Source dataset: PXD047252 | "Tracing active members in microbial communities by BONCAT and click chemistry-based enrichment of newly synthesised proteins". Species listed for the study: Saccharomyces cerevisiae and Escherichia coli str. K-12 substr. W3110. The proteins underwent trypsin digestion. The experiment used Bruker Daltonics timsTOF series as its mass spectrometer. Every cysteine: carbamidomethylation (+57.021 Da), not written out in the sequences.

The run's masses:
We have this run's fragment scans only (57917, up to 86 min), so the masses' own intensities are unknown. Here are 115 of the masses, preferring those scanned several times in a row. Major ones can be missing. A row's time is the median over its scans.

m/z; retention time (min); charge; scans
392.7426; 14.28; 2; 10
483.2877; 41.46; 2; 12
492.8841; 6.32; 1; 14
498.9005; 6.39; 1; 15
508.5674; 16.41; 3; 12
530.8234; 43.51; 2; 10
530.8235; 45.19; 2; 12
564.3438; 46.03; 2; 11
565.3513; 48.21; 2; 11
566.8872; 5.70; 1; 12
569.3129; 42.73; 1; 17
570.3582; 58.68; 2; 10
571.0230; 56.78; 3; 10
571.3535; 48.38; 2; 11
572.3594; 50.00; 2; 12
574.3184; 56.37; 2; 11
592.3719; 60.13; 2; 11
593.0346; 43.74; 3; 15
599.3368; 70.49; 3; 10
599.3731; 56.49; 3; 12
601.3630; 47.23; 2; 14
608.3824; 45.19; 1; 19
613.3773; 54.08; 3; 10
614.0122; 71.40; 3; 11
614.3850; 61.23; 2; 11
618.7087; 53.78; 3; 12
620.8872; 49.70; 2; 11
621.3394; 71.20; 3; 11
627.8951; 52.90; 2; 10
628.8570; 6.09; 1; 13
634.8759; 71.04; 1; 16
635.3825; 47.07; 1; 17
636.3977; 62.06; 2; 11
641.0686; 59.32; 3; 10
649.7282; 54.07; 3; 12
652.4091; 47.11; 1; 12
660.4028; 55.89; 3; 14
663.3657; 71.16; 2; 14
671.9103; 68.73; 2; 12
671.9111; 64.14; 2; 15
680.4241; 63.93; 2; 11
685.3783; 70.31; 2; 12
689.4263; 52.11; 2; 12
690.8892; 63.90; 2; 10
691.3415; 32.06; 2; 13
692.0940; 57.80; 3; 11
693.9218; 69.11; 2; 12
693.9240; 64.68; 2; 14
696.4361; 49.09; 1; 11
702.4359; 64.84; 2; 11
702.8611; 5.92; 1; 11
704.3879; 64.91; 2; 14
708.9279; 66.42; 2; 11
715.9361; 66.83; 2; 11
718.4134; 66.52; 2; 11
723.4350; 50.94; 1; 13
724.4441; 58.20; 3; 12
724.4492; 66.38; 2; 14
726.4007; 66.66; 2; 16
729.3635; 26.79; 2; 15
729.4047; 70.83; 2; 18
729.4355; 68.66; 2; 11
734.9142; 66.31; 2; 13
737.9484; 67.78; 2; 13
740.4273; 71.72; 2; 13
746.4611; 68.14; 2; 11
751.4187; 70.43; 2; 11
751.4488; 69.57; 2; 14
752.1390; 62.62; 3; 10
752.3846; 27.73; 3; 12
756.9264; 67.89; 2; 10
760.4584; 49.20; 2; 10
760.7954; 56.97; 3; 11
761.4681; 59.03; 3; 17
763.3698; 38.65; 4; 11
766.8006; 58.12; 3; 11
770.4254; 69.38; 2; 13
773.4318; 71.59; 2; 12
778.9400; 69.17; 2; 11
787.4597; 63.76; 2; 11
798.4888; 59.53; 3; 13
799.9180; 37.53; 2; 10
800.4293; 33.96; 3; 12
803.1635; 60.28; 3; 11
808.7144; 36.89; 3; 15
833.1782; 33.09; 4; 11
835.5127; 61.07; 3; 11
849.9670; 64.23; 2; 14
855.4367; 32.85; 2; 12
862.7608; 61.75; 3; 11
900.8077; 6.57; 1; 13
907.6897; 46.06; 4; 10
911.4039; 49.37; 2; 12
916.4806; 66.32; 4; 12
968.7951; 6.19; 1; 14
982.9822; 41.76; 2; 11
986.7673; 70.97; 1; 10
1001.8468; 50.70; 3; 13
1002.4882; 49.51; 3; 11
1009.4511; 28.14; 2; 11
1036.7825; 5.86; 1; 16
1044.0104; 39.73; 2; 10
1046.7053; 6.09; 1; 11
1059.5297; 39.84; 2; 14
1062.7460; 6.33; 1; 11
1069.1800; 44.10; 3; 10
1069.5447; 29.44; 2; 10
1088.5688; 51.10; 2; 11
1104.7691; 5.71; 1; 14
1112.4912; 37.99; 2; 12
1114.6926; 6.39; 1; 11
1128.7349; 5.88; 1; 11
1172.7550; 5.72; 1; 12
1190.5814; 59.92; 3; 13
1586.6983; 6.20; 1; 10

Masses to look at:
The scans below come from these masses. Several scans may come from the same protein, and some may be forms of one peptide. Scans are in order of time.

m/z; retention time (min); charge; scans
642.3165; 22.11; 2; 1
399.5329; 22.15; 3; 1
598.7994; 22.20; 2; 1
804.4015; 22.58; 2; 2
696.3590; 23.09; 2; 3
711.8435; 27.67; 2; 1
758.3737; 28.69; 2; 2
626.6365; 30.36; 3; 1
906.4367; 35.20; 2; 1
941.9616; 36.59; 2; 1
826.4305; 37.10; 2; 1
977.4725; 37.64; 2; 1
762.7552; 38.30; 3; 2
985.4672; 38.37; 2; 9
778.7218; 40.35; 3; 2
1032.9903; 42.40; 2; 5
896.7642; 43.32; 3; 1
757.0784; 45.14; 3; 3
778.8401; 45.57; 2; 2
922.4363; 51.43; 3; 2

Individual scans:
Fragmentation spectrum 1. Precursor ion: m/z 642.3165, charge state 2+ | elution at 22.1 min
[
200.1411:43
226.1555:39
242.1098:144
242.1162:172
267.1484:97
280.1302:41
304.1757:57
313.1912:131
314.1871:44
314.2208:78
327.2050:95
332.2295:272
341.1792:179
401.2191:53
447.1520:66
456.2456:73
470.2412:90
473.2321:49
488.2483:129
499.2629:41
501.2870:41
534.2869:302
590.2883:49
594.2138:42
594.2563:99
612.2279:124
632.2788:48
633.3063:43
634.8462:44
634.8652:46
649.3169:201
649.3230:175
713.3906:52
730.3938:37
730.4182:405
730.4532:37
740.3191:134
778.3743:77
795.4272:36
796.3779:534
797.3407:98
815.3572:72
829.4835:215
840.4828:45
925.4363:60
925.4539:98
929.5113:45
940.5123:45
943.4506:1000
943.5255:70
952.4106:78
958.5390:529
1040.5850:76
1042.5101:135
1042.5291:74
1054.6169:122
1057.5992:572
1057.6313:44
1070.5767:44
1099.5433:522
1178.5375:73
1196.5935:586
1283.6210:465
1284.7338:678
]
Sequences that fit: {"SPGVFFDSDKGK": "99%"}
Peaks accounted for: 332.2295 y3 | 534.2869 y5 | 649.3169 y6 | 796.3779 y7 | 943.4506 y8 | 1042.5291 y9 | 1099.5433 y10 | 1196.5935 y11 | 242.1162 b3 | 341.1792 b4 | 488.2483 b5 | 952.4106 b9 | 314.2208 y3-18 | 632.2788 y6-17 | 778.3743 y7-18 | 925.4363 y8-18 | 590.2883 y11-17^2 | 470.2412 b5-18 | 633.3063 prec-18^2 | 1283.6210 prec | 401.2191 internal-PGVF

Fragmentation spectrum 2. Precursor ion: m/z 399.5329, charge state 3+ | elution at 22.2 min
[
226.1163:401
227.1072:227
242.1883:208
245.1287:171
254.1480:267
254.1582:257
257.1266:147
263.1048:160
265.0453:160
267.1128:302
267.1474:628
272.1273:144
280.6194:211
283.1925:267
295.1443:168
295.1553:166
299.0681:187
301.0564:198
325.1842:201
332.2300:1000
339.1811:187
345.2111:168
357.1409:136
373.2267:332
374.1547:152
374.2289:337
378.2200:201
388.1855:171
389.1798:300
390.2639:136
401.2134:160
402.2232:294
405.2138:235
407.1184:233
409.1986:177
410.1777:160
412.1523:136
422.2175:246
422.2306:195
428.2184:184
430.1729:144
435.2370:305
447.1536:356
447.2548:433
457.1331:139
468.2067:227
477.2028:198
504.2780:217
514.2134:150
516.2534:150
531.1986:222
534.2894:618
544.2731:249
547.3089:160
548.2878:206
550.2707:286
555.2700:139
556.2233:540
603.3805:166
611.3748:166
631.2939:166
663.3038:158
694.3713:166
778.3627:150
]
Against scan 1, the neutral mass is about 87.04 Da lighter. Shared peaks include scan 1's y3 and y5. Shifted by that mass: that scan's b5 to 401.2134 (b4 here).
Sequences that fit: {"PGVFFDSDKGK": "95%"}
Peaks accounted for: 332.2300 y3 | 447.2548 y4 | 534.2894 y5 | 550.2707 y10^2 | 254.1480 b3 | 401.2134 b4 | 548.2878 b5 | 663.3038 b6 | 631.2939 y6-18 | 778.3627 y7-18

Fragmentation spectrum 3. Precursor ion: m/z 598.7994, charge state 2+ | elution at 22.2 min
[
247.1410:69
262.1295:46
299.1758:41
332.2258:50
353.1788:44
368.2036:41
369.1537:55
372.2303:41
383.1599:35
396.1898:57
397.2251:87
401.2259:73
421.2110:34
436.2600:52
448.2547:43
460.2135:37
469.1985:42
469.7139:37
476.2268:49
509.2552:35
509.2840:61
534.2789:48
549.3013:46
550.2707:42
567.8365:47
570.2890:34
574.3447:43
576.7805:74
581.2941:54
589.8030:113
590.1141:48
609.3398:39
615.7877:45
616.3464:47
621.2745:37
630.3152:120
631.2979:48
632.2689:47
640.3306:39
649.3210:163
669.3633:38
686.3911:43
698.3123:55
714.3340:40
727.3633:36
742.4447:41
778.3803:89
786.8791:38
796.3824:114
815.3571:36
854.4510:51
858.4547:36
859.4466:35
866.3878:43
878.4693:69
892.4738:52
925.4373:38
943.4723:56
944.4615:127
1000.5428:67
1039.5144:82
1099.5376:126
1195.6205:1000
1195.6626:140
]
The same neutral mass as scan 2, in a different charge state and at about the same time. Recurring here: scan 2's y3, y5 and y10^2.
Sequences that fit: {"PGVFFDSDKGK": "99%"}
Peaks accounted for: 332.2258 y3 | 534.2789 y5 | 649.3210 y6 | 796.3824 y7 | 1099.5376 y10 | 550.2707 y10^2 | 401.2259 b4 | 631.2979 y6-18 | 778.3803 y7-18 | 925.4373 y8-18 | 589.8030 prec-18^2

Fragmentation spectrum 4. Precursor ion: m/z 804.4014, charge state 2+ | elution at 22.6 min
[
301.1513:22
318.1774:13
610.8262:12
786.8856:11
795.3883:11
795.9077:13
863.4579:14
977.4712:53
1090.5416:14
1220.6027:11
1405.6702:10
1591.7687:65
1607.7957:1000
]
Sequences that fit: {"LRGETASFDIEANGK": "60%", "something unlisted": "40%"}
Peaks accounted for: 318.1774 y3 | 977.4712 b9 | 1090.5416 b10 | 301.1513 y3-17 | 795.3883 prec-18^2 | 1607.7957 prec

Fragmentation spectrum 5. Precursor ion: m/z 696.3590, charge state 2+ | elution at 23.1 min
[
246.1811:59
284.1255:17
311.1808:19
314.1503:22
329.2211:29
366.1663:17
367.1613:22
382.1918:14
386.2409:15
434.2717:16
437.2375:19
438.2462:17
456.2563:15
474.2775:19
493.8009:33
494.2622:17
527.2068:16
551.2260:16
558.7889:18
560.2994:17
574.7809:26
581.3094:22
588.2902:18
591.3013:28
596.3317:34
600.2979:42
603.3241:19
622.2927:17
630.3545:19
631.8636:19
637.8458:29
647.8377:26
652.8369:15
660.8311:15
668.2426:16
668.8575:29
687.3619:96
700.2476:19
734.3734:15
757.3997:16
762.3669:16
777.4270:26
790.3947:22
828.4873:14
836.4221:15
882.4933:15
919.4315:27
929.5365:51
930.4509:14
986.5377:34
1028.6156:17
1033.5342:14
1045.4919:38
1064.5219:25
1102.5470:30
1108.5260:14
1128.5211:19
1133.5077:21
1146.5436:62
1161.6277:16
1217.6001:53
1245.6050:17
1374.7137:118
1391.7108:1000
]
Sequences that fit: {"IYEREAPEGTVK": "60%", "something unlisted": "40%"}
Peaks accounted for: 246.1811 y2 | 630.3545 y6 | 986.5377 y9 | 762.3669 b6 | 1045.4919 b9 | 1146.5436 b10 | 1245.6050 b11 | 329.2211 y3-18 | 386.2409 y4-18 | 1128.5211 b10-18 | 687.3619 prec-18^2 | 1391.7108 prec

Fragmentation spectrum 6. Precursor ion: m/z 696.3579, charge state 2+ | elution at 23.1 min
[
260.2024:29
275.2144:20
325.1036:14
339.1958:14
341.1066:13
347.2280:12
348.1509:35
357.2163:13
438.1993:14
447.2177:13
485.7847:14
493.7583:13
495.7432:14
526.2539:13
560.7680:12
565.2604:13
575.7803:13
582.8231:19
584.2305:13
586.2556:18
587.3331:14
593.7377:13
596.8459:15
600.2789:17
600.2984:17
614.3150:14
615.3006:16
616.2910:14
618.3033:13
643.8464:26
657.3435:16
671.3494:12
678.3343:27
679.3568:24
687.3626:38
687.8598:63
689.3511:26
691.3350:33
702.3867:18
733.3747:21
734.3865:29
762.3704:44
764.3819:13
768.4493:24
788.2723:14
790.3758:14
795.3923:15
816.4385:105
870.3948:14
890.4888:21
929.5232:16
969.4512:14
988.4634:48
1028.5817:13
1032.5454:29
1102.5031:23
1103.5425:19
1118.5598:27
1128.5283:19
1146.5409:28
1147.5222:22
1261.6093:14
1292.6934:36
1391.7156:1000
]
Sequences that fit: {"IYEREAPEGTVK": "75%", "something unlisted": "25%"}
Peaks accounted for: 347.2280 y3 | 493.7583 y9^2 | 691.3350 b5 | 762.3704 b6 | 988.4634 b8 | 1146.5409 b10 | 1261.6093 y11-17 | 1128.5283 b10-18 | 565.2604 b10-17^2 | 687.3626 prec-18^2 | 687.8598 prec-18^2 M+1

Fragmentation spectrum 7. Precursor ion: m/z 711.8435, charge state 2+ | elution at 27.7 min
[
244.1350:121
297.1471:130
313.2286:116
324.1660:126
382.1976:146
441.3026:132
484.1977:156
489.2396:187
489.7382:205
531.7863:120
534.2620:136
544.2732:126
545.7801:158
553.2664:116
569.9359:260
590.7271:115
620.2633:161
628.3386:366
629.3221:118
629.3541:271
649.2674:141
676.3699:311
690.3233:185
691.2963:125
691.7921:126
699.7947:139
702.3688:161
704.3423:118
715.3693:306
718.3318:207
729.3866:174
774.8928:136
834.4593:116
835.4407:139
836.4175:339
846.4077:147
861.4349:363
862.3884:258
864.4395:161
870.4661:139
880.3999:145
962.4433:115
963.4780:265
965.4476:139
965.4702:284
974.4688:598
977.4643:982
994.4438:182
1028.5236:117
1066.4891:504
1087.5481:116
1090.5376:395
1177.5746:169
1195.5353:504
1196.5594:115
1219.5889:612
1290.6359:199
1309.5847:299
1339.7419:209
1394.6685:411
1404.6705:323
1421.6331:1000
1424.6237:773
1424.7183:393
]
Sequences that fit: {"LRGETASFDIEAN": "99%"}
Peaks accounted for: 1309.5847 y12 | 628.3386 b6 | 715.3693 b7 | 977.4643 b9 | 489.2396 b9^2 | 1090.5376 b10 | 545.7801 b10^2 | 1219.5889 b11 | 1290.6359 b12 | 691.2963 y6-17 | 489.7382 b9^2 M+1

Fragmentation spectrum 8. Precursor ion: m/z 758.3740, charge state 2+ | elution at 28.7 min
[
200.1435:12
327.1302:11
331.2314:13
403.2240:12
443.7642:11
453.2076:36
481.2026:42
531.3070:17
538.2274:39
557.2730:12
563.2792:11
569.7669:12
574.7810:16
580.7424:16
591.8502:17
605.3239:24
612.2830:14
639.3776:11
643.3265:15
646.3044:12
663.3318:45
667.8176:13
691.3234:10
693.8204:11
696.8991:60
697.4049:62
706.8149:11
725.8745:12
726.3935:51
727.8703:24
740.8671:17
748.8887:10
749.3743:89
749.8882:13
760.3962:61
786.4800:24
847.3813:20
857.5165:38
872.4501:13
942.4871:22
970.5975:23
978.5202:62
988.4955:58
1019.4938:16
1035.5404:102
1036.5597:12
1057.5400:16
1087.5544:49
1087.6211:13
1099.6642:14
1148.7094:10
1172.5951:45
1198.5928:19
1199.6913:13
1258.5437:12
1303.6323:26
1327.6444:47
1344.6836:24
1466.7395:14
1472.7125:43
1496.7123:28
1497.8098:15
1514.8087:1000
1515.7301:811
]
Sequences that fit: {"DLDHGPYISETLR": "60%", "something unlisted": "40%"}
Peaks accounted for: 605.3239 y5 | 978.5202 y8 | 1035.5404 y9 | 1172.5951 y10 | 481.2026 b4 | 538.2274 b5 | 453.2076 a4 | 749.3743 prec-18^2 | 1515.7301 prec

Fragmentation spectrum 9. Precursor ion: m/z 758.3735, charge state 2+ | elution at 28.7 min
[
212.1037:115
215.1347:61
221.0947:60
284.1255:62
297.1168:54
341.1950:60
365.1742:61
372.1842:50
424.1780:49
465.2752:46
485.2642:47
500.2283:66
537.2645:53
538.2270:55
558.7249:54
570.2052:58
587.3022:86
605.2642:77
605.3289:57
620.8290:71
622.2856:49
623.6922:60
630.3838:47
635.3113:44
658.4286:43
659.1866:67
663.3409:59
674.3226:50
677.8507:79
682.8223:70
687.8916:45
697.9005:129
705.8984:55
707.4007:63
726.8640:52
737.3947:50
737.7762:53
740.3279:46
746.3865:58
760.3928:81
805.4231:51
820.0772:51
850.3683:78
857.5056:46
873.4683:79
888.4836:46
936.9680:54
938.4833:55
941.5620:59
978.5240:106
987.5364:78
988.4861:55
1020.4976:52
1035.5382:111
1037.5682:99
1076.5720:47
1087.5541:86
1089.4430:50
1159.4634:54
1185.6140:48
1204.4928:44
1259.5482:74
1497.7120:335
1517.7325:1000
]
Sequences that fit: {"DLDHGPYISETLR": "65%", "something unlisted": "35%"}
Peaks accounted for: 605.3289 y5 | 978.5240 y8 | 1035.5382 y9 | 538.2270 b5 | 635.3113 y11-18^2

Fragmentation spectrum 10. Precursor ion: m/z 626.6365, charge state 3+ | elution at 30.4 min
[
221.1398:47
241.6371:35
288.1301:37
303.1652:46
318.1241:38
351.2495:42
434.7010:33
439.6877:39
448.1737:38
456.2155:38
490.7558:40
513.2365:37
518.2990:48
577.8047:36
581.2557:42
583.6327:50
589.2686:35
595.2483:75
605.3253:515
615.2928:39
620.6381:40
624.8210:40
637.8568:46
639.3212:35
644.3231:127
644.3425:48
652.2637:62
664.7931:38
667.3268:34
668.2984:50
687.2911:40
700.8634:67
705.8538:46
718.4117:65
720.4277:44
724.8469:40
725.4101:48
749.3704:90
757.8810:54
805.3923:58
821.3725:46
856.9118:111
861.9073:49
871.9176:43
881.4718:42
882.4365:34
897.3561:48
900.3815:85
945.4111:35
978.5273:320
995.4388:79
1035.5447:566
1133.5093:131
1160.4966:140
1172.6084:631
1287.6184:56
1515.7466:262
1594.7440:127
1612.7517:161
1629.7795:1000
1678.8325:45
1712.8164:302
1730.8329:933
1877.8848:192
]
Sequences that fit: {"FTNDLDHGPYISETLR": "99%"}
Peaks accounted for: 518.2990 y4 | 605.3253 y5 | 303.1652 y5^2 | 718.4117 y6 | 881.4718 y7 | 978.5273 y8 | 1035.5447 y9 | 1172.6084 y10 | 1287.6184 y11 | 644.3231 y11^2 | 700.8634 y12^2 | 1515.7466 y13 | 1629.7795 y14 | 1730.8329 y15 | 900.3815 b8 | 1160.4966 b10 | 577.8047 y10-18^2 | 749.3704 y13-18^2 | 1612.7517 y14-17 | 1712.8164 y15-18 | 856.9118 y15-18^2 | 620.6381 prec-18^3

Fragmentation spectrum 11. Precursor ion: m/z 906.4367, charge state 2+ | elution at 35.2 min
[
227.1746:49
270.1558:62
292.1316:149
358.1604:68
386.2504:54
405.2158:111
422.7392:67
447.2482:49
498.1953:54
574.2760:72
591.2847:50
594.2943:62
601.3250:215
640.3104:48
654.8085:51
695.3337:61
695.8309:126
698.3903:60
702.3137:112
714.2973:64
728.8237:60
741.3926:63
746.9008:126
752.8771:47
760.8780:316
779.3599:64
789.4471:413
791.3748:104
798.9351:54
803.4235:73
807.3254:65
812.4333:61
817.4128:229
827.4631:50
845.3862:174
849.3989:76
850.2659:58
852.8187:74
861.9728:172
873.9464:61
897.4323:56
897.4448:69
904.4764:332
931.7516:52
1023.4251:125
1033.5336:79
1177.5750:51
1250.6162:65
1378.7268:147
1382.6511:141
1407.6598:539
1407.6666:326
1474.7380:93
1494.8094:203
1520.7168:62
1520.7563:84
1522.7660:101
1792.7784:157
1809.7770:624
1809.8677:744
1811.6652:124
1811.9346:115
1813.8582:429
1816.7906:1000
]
Sequences that fit: {"VVAKDYIDESTGELIC": "85%", "something unlisted": "15%"}
Peaks accounted for: 292.1316 y2 | 405.2158 y3 | 591.2847 y5 | 779.3599 y7 | 1023.4251 y9 | 789.4471 b7 | 904.4764 b8 | 1033.5336 b9 | 1407.6666 b13 | 1520.7563 b14 | 760.8780 b14^2 | 817.4128 b15^2 | 695.3337 b13-18^2 | 695.8309 b13-17^2 | 897.4323 prec-18^2 | 358.1604 internal-IDE

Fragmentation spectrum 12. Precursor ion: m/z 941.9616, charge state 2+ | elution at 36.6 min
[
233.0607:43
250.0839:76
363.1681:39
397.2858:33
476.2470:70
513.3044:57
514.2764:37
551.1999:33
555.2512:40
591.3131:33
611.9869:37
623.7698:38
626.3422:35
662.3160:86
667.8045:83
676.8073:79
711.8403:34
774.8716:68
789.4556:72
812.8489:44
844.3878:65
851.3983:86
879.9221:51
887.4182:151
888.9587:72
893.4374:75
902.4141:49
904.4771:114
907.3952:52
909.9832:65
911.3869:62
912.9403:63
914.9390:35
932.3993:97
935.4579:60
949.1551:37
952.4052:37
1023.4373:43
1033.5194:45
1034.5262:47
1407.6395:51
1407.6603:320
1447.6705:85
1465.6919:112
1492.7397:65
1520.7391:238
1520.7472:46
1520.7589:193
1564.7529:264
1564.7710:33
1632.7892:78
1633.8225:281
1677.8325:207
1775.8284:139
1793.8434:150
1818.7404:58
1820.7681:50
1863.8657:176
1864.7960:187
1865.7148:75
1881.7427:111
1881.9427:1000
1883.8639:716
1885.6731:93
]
Relative to scan 11, the neutral mass is about 71.05 Da heavier. Shared peaks include that scan's b7, b8, b9, b13 and b14.
Sequences that fit: {"VVAKDYIDESTGELICA": "99%"}
Peaks accounted for: 250.0839 y2 | 363.1681 y3 | 476.2470 y4 | 662.3160 y6 | 513.3044 b5 | 789.4556 b7 | 904.4771 b8 | 1033.5194 b9 | 1407.6603 b13 | 1520.7472 b14 | 1633.8225 b15 | 1793.8434 b16 | 1775.8284 b16-18 | 1492.7397 a14 | 1034.5262 b9 M+1

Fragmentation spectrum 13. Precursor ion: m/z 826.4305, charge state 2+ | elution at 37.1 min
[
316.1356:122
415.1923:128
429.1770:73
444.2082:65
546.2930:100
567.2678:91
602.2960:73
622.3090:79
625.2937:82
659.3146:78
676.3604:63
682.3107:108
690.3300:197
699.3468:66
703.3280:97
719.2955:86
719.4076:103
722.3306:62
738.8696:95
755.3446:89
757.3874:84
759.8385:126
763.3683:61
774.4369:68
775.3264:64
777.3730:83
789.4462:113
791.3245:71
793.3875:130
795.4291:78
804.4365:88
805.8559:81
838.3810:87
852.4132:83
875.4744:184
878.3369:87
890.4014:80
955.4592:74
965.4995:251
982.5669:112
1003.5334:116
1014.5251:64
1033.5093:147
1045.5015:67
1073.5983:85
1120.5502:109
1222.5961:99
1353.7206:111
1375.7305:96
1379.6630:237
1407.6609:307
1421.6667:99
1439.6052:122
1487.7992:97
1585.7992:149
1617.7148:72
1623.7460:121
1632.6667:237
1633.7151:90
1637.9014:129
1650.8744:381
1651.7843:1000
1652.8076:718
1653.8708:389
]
Relative to scan 12, this peptide measures about 231.06 Da lighter. Shared peaks include that scan's b7, b9 and b13.
Sequences that fit: {"VVAKDYIDESTGELI": "70%", "something unlisted": "30%"}
Peaks accounted for: 676.3604 b6 | 789.4462 b7 | 1033.5093 b9 | 1120.5502 b10 | 1407.6609 b13 | 602.2960 b11-18^2 | 1379.6630 a13

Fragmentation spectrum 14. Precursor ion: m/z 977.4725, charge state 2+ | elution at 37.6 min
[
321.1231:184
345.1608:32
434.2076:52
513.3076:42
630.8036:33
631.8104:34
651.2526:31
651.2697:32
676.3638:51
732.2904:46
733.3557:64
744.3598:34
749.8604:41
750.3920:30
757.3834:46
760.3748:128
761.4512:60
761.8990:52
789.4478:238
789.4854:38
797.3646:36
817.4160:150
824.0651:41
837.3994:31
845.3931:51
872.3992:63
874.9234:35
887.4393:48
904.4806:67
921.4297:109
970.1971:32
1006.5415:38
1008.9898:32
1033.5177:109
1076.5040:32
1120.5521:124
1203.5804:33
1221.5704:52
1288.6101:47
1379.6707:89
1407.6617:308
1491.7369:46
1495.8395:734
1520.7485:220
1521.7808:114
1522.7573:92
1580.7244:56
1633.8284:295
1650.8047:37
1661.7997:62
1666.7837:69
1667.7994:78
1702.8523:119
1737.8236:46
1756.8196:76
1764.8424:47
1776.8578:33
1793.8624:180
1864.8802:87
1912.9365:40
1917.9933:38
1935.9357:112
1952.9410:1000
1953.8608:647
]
Against scan 12, this peptide measures about 71.02 Da heavier. The peaks in common include that scan's b5, b7, b8, b9, b13, b14, b15 and b16.
Sequences that fit: {"VVAKDYIDESTGELICAA": "99%"}
Peaks accounted for: 321.1231 y3 | 434.2076 y4 | 733.3557 y7 | 921.4297 y9 | 513.3076 b5 | 676.3638 b6 | 789.4478 b7 | 904.4806 b8 | 1033.5177 b9 | 1120.5521 b10 | 1407.6617 b13 | 1520.7485 b14 | 1633.8284 b15 | 817.4160 b15^2 | 1793.8624 b16 | 1864.8802 b17 | 1666.7837 y15-18 | 1737.8236 y16-18 | 887.4393 b8-17 | 1203.5804 b11-18 | 630.8036 b12-18^2 | 1776.8578 b16-17 | 761.4512 a7 | 1379.6707 a13 | 345.1608 internal-ICA | 1667.7994 y15-18 M+1

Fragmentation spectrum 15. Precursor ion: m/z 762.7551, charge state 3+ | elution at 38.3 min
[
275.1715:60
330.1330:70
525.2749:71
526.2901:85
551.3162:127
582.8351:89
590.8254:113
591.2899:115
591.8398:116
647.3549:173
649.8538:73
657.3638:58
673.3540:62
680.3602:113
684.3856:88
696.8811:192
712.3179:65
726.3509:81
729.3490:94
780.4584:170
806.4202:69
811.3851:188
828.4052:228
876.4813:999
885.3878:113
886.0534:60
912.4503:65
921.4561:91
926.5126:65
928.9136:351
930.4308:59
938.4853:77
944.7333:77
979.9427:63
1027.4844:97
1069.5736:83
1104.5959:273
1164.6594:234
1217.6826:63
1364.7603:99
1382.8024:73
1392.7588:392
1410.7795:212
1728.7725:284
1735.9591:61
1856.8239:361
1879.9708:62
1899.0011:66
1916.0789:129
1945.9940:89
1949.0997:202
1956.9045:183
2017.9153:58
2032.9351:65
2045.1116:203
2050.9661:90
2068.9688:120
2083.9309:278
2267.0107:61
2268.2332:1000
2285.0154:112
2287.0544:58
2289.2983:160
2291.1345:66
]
Sequences that fit: {"QLEKDDVKLIEVPVEYIAGK": "99%"}
Peaks accounted for: 275.1715 y3 | 551.3162 y5 | 680.3602 y6 | 876.4813 y8 | 1104.5959 y10 | 1217.6826 y11 | 1916.0789 y17 | 2045.1116 y18 | 729.3490 b6 | 828.4052 b7 | 1069.5736 b9 | 591.8398 b10^2 | 1410.7795 b12 | 1735.9591 b15 | 1899.0011 b16 | 657.3638 y12-17^2 | 712.3179 b6-17 | 811.3851 b7-17 | 938.4853 b8-18 | 526.2901 b9-18^2 | 1164.6594 b10-18 | 582.8351 b10-18^2 | 647.3549 b11-18^2 | 1392.7588 b12-18 | 696.8811 b12-18^2 | 673.3540 internal-PVEYIA

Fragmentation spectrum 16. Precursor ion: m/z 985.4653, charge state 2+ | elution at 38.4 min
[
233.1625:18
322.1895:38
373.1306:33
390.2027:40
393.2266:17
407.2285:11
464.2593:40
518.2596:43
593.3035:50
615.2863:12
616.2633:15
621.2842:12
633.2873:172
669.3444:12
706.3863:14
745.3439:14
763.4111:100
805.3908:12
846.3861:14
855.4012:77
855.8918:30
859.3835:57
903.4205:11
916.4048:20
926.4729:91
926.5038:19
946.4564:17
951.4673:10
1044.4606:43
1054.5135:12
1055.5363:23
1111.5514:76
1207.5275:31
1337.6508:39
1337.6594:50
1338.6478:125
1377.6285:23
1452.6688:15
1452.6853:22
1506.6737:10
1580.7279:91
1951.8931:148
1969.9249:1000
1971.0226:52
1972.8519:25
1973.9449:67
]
Sequences that fit: {"FIEQDPEGQYGLEAAFR": "99%"}
Peaks accounted for: 322.1895 y2 | 393.2266 y3 | 464.2593 y4 | 593.3035 y5 | 706.3863 y6 | 763.4111 y7 | 926.4729 y8 | 1111.5514 y10 | 1337.6508 y12 | 1452.6688 y13 | 1580.7279 y14 | 855.4012 y15^2 | 390.2027 b3 | 518.2596 b4 | 633.2873 b5 | 859.3835 b7 | 916.4048 b8 | 1044.4606 b9 | 1207.5275 b10 | 1377.6285 b12 | 1506.6737 b13 | 846.3861 y15-18^2 | 903.4205 y16-17^2 | 616.2633 b5-17 | 233.1625 a2 | 1969.9249 prec

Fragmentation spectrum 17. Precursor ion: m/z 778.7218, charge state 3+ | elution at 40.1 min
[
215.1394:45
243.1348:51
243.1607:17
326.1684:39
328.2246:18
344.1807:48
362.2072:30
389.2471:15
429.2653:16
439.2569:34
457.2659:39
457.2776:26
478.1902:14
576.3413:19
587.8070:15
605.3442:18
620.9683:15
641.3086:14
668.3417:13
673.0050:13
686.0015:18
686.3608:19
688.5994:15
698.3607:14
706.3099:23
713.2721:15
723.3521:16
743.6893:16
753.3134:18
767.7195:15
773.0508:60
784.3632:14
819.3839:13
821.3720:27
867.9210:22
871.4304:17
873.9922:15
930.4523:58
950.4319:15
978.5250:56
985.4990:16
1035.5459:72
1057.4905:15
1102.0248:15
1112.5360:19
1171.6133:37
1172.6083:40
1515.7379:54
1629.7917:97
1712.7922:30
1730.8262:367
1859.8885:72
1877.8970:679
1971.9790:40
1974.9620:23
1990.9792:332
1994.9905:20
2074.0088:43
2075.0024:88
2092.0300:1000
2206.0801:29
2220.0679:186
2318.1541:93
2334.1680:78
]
Against scan 10, this peptide measures about 456.26 Da heavier. Recurring here: that scan's y8, y9, y10, y13, y14 and y15.
Sequences that fit: {"IETLFTNDLDHGPYISETLR": "99%"}
Peaks accounted for: 389.2471 y3 | 978.5250 y8 | 1035.5459 y9 | 1172.6083 y10 | 1515.7379 y13 | 1629.7917 y14 | 1730.8262 y15 | 1877.8970 y16 | 1990.9792 y17 | 2092.0300 y18 | 243.1348 b2 | 344.1807 b3 | 457.2659 b4 | 1859.8885 y16-18 | 930.4523 y16-18^2 | 2074.0088 y18-18 | 2075.0024 y18-17 | 1102.0248 y19-18^2 | 326.1684 b3-18 | 439.2569 b4-18 | 641.3086 b11-18^2 | 215.1394 a2 | 773.0508 prec-17^3 | 2334.1680 prec | 362.2072 internal-TLF | 478.1902 internal-FTND

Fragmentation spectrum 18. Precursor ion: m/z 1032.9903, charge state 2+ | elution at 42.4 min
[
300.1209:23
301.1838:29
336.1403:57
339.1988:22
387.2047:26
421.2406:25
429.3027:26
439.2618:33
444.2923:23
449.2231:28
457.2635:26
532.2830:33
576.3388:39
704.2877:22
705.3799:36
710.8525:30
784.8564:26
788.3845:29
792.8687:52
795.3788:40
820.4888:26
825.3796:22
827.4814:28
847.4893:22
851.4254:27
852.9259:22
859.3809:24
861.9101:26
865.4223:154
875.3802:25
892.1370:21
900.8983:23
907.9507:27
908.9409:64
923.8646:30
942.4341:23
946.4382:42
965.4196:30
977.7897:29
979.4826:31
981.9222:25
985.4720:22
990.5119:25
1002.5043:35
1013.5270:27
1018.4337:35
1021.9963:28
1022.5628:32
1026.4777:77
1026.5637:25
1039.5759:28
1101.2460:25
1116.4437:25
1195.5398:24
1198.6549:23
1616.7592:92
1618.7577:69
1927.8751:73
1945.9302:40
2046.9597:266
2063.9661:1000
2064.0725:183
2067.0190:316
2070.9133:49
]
Sequences that fit: {"IETLFTNDLDHGPYISET": "90%"}
Peaks accounted for: 336.1403 y3 | 449.2231 y4 | 1018.4337 y9 | 457.2635 b4 | 705.3799 b6 | 1616.7592 b14 | 865.4223 b15^2 | 908.9409 b16^2 | 1945.9302 b17 | 1927.8751 b17-18

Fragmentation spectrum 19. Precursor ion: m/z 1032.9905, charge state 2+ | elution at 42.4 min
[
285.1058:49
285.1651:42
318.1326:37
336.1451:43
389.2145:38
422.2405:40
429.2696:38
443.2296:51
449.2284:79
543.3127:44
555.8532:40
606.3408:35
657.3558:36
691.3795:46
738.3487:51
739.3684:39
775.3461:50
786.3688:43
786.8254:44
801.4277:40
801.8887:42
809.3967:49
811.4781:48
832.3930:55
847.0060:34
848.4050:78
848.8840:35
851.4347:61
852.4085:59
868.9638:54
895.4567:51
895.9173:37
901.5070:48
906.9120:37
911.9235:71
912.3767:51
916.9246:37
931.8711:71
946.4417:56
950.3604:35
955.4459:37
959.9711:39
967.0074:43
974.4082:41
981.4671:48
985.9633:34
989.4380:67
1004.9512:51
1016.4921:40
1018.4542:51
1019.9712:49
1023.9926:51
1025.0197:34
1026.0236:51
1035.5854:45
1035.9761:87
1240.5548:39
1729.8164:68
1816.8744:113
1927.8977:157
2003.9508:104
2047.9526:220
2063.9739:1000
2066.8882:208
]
Same precursor as scan 18 and at about the same time. Recurring here: that scan's y3, y4 and y9.
Sequences that fit: {"IETLFTNDLDHGPYISET": "55%", "something unlisted": "45%"}
Peaks accounted for: 336.1451 y3 | 449.2284 y4 | 1018.4542 y9 | 911.9235 y16^2 | 1729.8164 b15 | 1816.8744 b16 | 318.1326 y3-18 | 852.4085 y15-18^2 | 801.4277 b7-18 | 1927.8977 b17-18 | 1023.9926 prec-18^2

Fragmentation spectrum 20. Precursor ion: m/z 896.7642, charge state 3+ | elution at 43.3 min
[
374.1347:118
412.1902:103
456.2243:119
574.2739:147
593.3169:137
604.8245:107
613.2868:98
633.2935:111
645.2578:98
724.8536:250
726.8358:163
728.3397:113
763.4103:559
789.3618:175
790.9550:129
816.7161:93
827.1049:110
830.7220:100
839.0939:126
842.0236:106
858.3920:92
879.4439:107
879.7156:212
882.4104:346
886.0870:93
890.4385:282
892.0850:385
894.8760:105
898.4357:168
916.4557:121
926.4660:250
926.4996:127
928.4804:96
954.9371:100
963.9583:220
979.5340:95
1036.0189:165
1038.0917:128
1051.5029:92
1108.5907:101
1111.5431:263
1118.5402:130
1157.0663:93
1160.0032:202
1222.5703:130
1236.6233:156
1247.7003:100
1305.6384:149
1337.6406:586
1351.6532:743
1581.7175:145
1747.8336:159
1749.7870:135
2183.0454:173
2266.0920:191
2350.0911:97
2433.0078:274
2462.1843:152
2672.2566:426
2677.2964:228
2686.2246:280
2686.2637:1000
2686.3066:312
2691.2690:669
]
Relative to scan 16, this peptide measures about 718.35 Da heavier. The peaks in common include that scan's y7, y8, y10 and y12. Shifted by that mass: that scan's b4 to 1236.6233 (b10 here), b5 to 1351.6532 (b11 here).
Sequences that fit: {"LDSFQKFIEQDPEGQYGLEAAFR": "90%"}
Peaks accounted for: 763.4103 y7 | 926.4660 y8 | 1111.5431 y10 | 1337.6406 y12 | 726.8358 y13^2 | 979.5340 b8 | 1236.6233 b10 | 1351.6532 b11 | 724.8536 b12^2 | 1222.5703 y11-18 | 954.9371 b16-17^2 | 2350.0911 b21-17

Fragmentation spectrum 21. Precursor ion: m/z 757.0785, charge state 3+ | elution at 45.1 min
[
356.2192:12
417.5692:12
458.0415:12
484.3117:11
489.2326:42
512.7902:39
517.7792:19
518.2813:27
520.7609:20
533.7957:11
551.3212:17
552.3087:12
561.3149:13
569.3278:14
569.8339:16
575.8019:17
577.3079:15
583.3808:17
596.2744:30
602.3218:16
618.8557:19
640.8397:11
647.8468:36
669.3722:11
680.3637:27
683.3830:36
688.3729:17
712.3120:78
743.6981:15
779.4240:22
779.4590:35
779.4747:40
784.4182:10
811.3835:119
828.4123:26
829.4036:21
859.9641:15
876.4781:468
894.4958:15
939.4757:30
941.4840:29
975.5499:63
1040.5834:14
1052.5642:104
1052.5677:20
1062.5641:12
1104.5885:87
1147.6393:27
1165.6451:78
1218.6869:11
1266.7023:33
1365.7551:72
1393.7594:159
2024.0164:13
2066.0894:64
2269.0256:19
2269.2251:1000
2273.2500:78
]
Against scan 15, this peptide measures about 17.03 Da lighter. Shared peaks include scan 15's y5, y6, y8 and y10. Shifted by that mass: scan 15's b6 to 712.3120, b7 to 811.3835, b9 to 1052.5642, b12 to 1393.7594.
Sequences that fit: {"(pyro)-QLEKDDVKLIEVPVEYIAGK": "99%"}
Peaks accounted for: 551.3212 y5 | 680.3637 y6 | 779.4240 y7 | 876.4781 y8 | 975.5499 y9 | 1104.5885 y10 | 779.4590 y14^2 | 894.4958 y16^2 | 712.3120 b6 | 811.3835 b7 | 939.4757 b8 | 1052.5642 b9 | 1165.6451 b10 | 647.8468 b11^2 | 1393.7594 b12 | 859.9641 b15^2 | 941.4840 b16^2 | 2066.0894 b18 | 517.7792 b9-18^2 | 518.2813 b9-17^2 | 1147.6393 b10-18 | 688.3729 b12-18^2 | 1365.7551 a12 | 2269.2251 prec | 356.2192 internal-LIE | 484.3117 internal-KLIE | 489.2326 internal-PVEY | 602.3218 internal-PVEYI

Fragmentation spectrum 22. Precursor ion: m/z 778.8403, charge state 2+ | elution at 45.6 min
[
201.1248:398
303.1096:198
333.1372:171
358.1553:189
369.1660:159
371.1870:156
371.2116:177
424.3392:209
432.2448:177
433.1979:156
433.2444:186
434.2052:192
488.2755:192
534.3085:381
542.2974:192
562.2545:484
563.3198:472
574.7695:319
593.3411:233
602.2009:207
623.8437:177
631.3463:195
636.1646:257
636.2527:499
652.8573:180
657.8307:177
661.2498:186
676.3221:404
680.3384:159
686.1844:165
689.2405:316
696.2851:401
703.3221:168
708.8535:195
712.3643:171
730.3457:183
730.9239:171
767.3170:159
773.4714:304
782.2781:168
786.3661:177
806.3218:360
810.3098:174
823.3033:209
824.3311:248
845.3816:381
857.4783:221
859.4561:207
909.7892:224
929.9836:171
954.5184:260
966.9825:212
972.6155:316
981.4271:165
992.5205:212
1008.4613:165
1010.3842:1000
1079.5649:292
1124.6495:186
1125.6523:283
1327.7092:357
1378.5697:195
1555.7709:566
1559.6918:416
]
Compared with scan 14, the neutral mass is about 397.26 Da lighter. Recurring here: scan 14's y4. Moved by the same mass: scan 14's b9 to 636.2527 (b5 here), b13 to 1010.3842 (b9 here).
Sequences that fit: {"DYIDESTGELICAA": "65%", "something unlisted": "35%"}
Peaks accounted for: 434.2052 y4 | 676.3221 y6 | 636.2527 b5 | 824.3311 b7 | 1010.3842 b9 | 303.1096 y3-18 | 806.3218 b7-18 | 1378.5697 b12-18

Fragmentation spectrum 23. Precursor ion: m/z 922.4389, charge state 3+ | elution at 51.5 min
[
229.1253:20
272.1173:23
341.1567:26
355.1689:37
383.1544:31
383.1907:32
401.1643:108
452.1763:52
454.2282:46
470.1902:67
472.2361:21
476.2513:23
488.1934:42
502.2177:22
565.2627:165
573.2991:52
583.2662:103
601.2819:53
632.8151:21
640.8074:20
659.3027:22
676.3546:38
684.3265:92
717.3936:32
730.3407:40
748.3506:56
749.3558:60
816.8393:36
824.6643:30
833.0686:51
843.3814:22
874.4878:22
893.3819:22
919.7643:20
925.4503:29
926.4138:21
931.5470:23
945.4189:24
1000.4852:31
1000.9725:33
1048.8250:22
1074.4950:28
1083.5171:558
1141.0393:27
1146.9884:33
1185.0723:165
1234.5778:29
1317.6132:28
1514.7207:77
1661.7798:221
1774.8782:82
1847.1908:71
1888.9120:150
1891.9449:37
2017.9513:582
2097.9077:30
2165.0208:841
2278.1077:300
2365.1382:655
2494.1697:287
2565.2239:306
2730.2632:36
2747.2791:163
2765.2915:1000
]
Sequences that fit: {"EAAESLFENLFFSEDRYDLSAVGR": "99%"}
Peaks accounted for: 717.3936 y7 | 640.8074 y11^2 | 684.3265 y12^2 | 1514.7207 y13 | 1661.7798 y14 | 1774.8782 y15 | 1888.9120 y16 | 2017.9513 y17 | 2165.0208 y18 | 2278.1077 y19 | 2365.1382 y20 | 2494.1697 y21 | 2565.2239 y22 | 401.1643 b4 | 488.1934 b5 | 601.2819 b6 | 748.3506 b7 | 749.3558 y13-17^2 | 1000.4852 y17-18^2 | 1000.9725 y17-17^2 | 1074.4950 y18-17^2 | 383.1544 b4-18 | 470.1902 b5-18 | 583.2662 b6-18 | 730.3407 b7-18 | 1234.5778 b11-17 | 2765.2915 prec

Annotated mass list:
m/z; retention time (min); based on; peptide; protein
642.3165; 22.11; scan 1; SPGVFFDSDKGK; rpoB
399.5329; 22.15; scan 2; PGVFFDSDKGK; rpoB
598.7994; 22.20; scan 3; PGVFFDSDKGK; rpoB
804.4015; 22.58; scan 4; LRGETASFDIEANGK (uncertain); rpoB, if the peptide is right
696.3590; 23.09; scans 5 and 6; IYEREAPEGTVK (uncertain); rpoB, if the peptide is right
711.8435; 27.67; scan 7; LRGETASFDIEAN; rpoB
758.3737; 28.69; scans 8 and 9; DLDHGPYISETLR (uncertain); rpoB, if the peptide is right
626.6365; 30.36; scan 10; FTNDLDHGPYISETLR; rpoB
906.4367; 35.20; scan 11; VVAKDYIDESTGELIC; rpoB
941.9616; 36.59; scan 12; VVAKDYIDESTGELICA; rpoB
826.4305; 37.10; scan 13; VVAKDYIDESTGELI (uncertain); rpoB, if the peptide is right
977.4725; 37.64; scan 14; VVAKDYIDESTGELICAA; rpoB
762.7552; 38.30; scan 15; QLEKDDVKLIEVPVEYIAGK; rpoB
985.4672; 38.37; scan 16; FIEQDPEGQYGLEAAFR; rpoB
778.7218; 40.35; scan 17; IETLFTNDLDHGPYISETLR; rpoB
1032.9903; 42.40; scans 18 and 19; IETLFTNDLDHGPYISET; rpoB
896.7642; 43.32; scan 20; LDSFQKFIEQDPEGQYGLEAAFR; rpoB
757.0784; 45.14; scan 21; (pyro)-QLEKDDVKLIEVPVEYIAGK; rpoB
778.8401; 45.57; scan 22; DYIDESTGELICAA (uncertain); rpoB, if the peptide is right
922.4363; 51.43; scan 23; EAAESLFENLFFSEDRYDLSAVGR; rpoB

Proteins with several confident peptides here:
- Scans 1, 2, 3, 7, 10, 11, 12, 14, 15, 16, 17, 18, 20, 21 and 23: 13 peptides of DNA-directed RNA polymerase subunit beta (rpoB, P0A8V4). These scans cover residues 32-54, 152-163, 246-258, 276-313, 333-352 and 379-402 of its 1342 residues. Scans 4, 5, 6, 8, 9, 13, 19 and 22 may belong here too.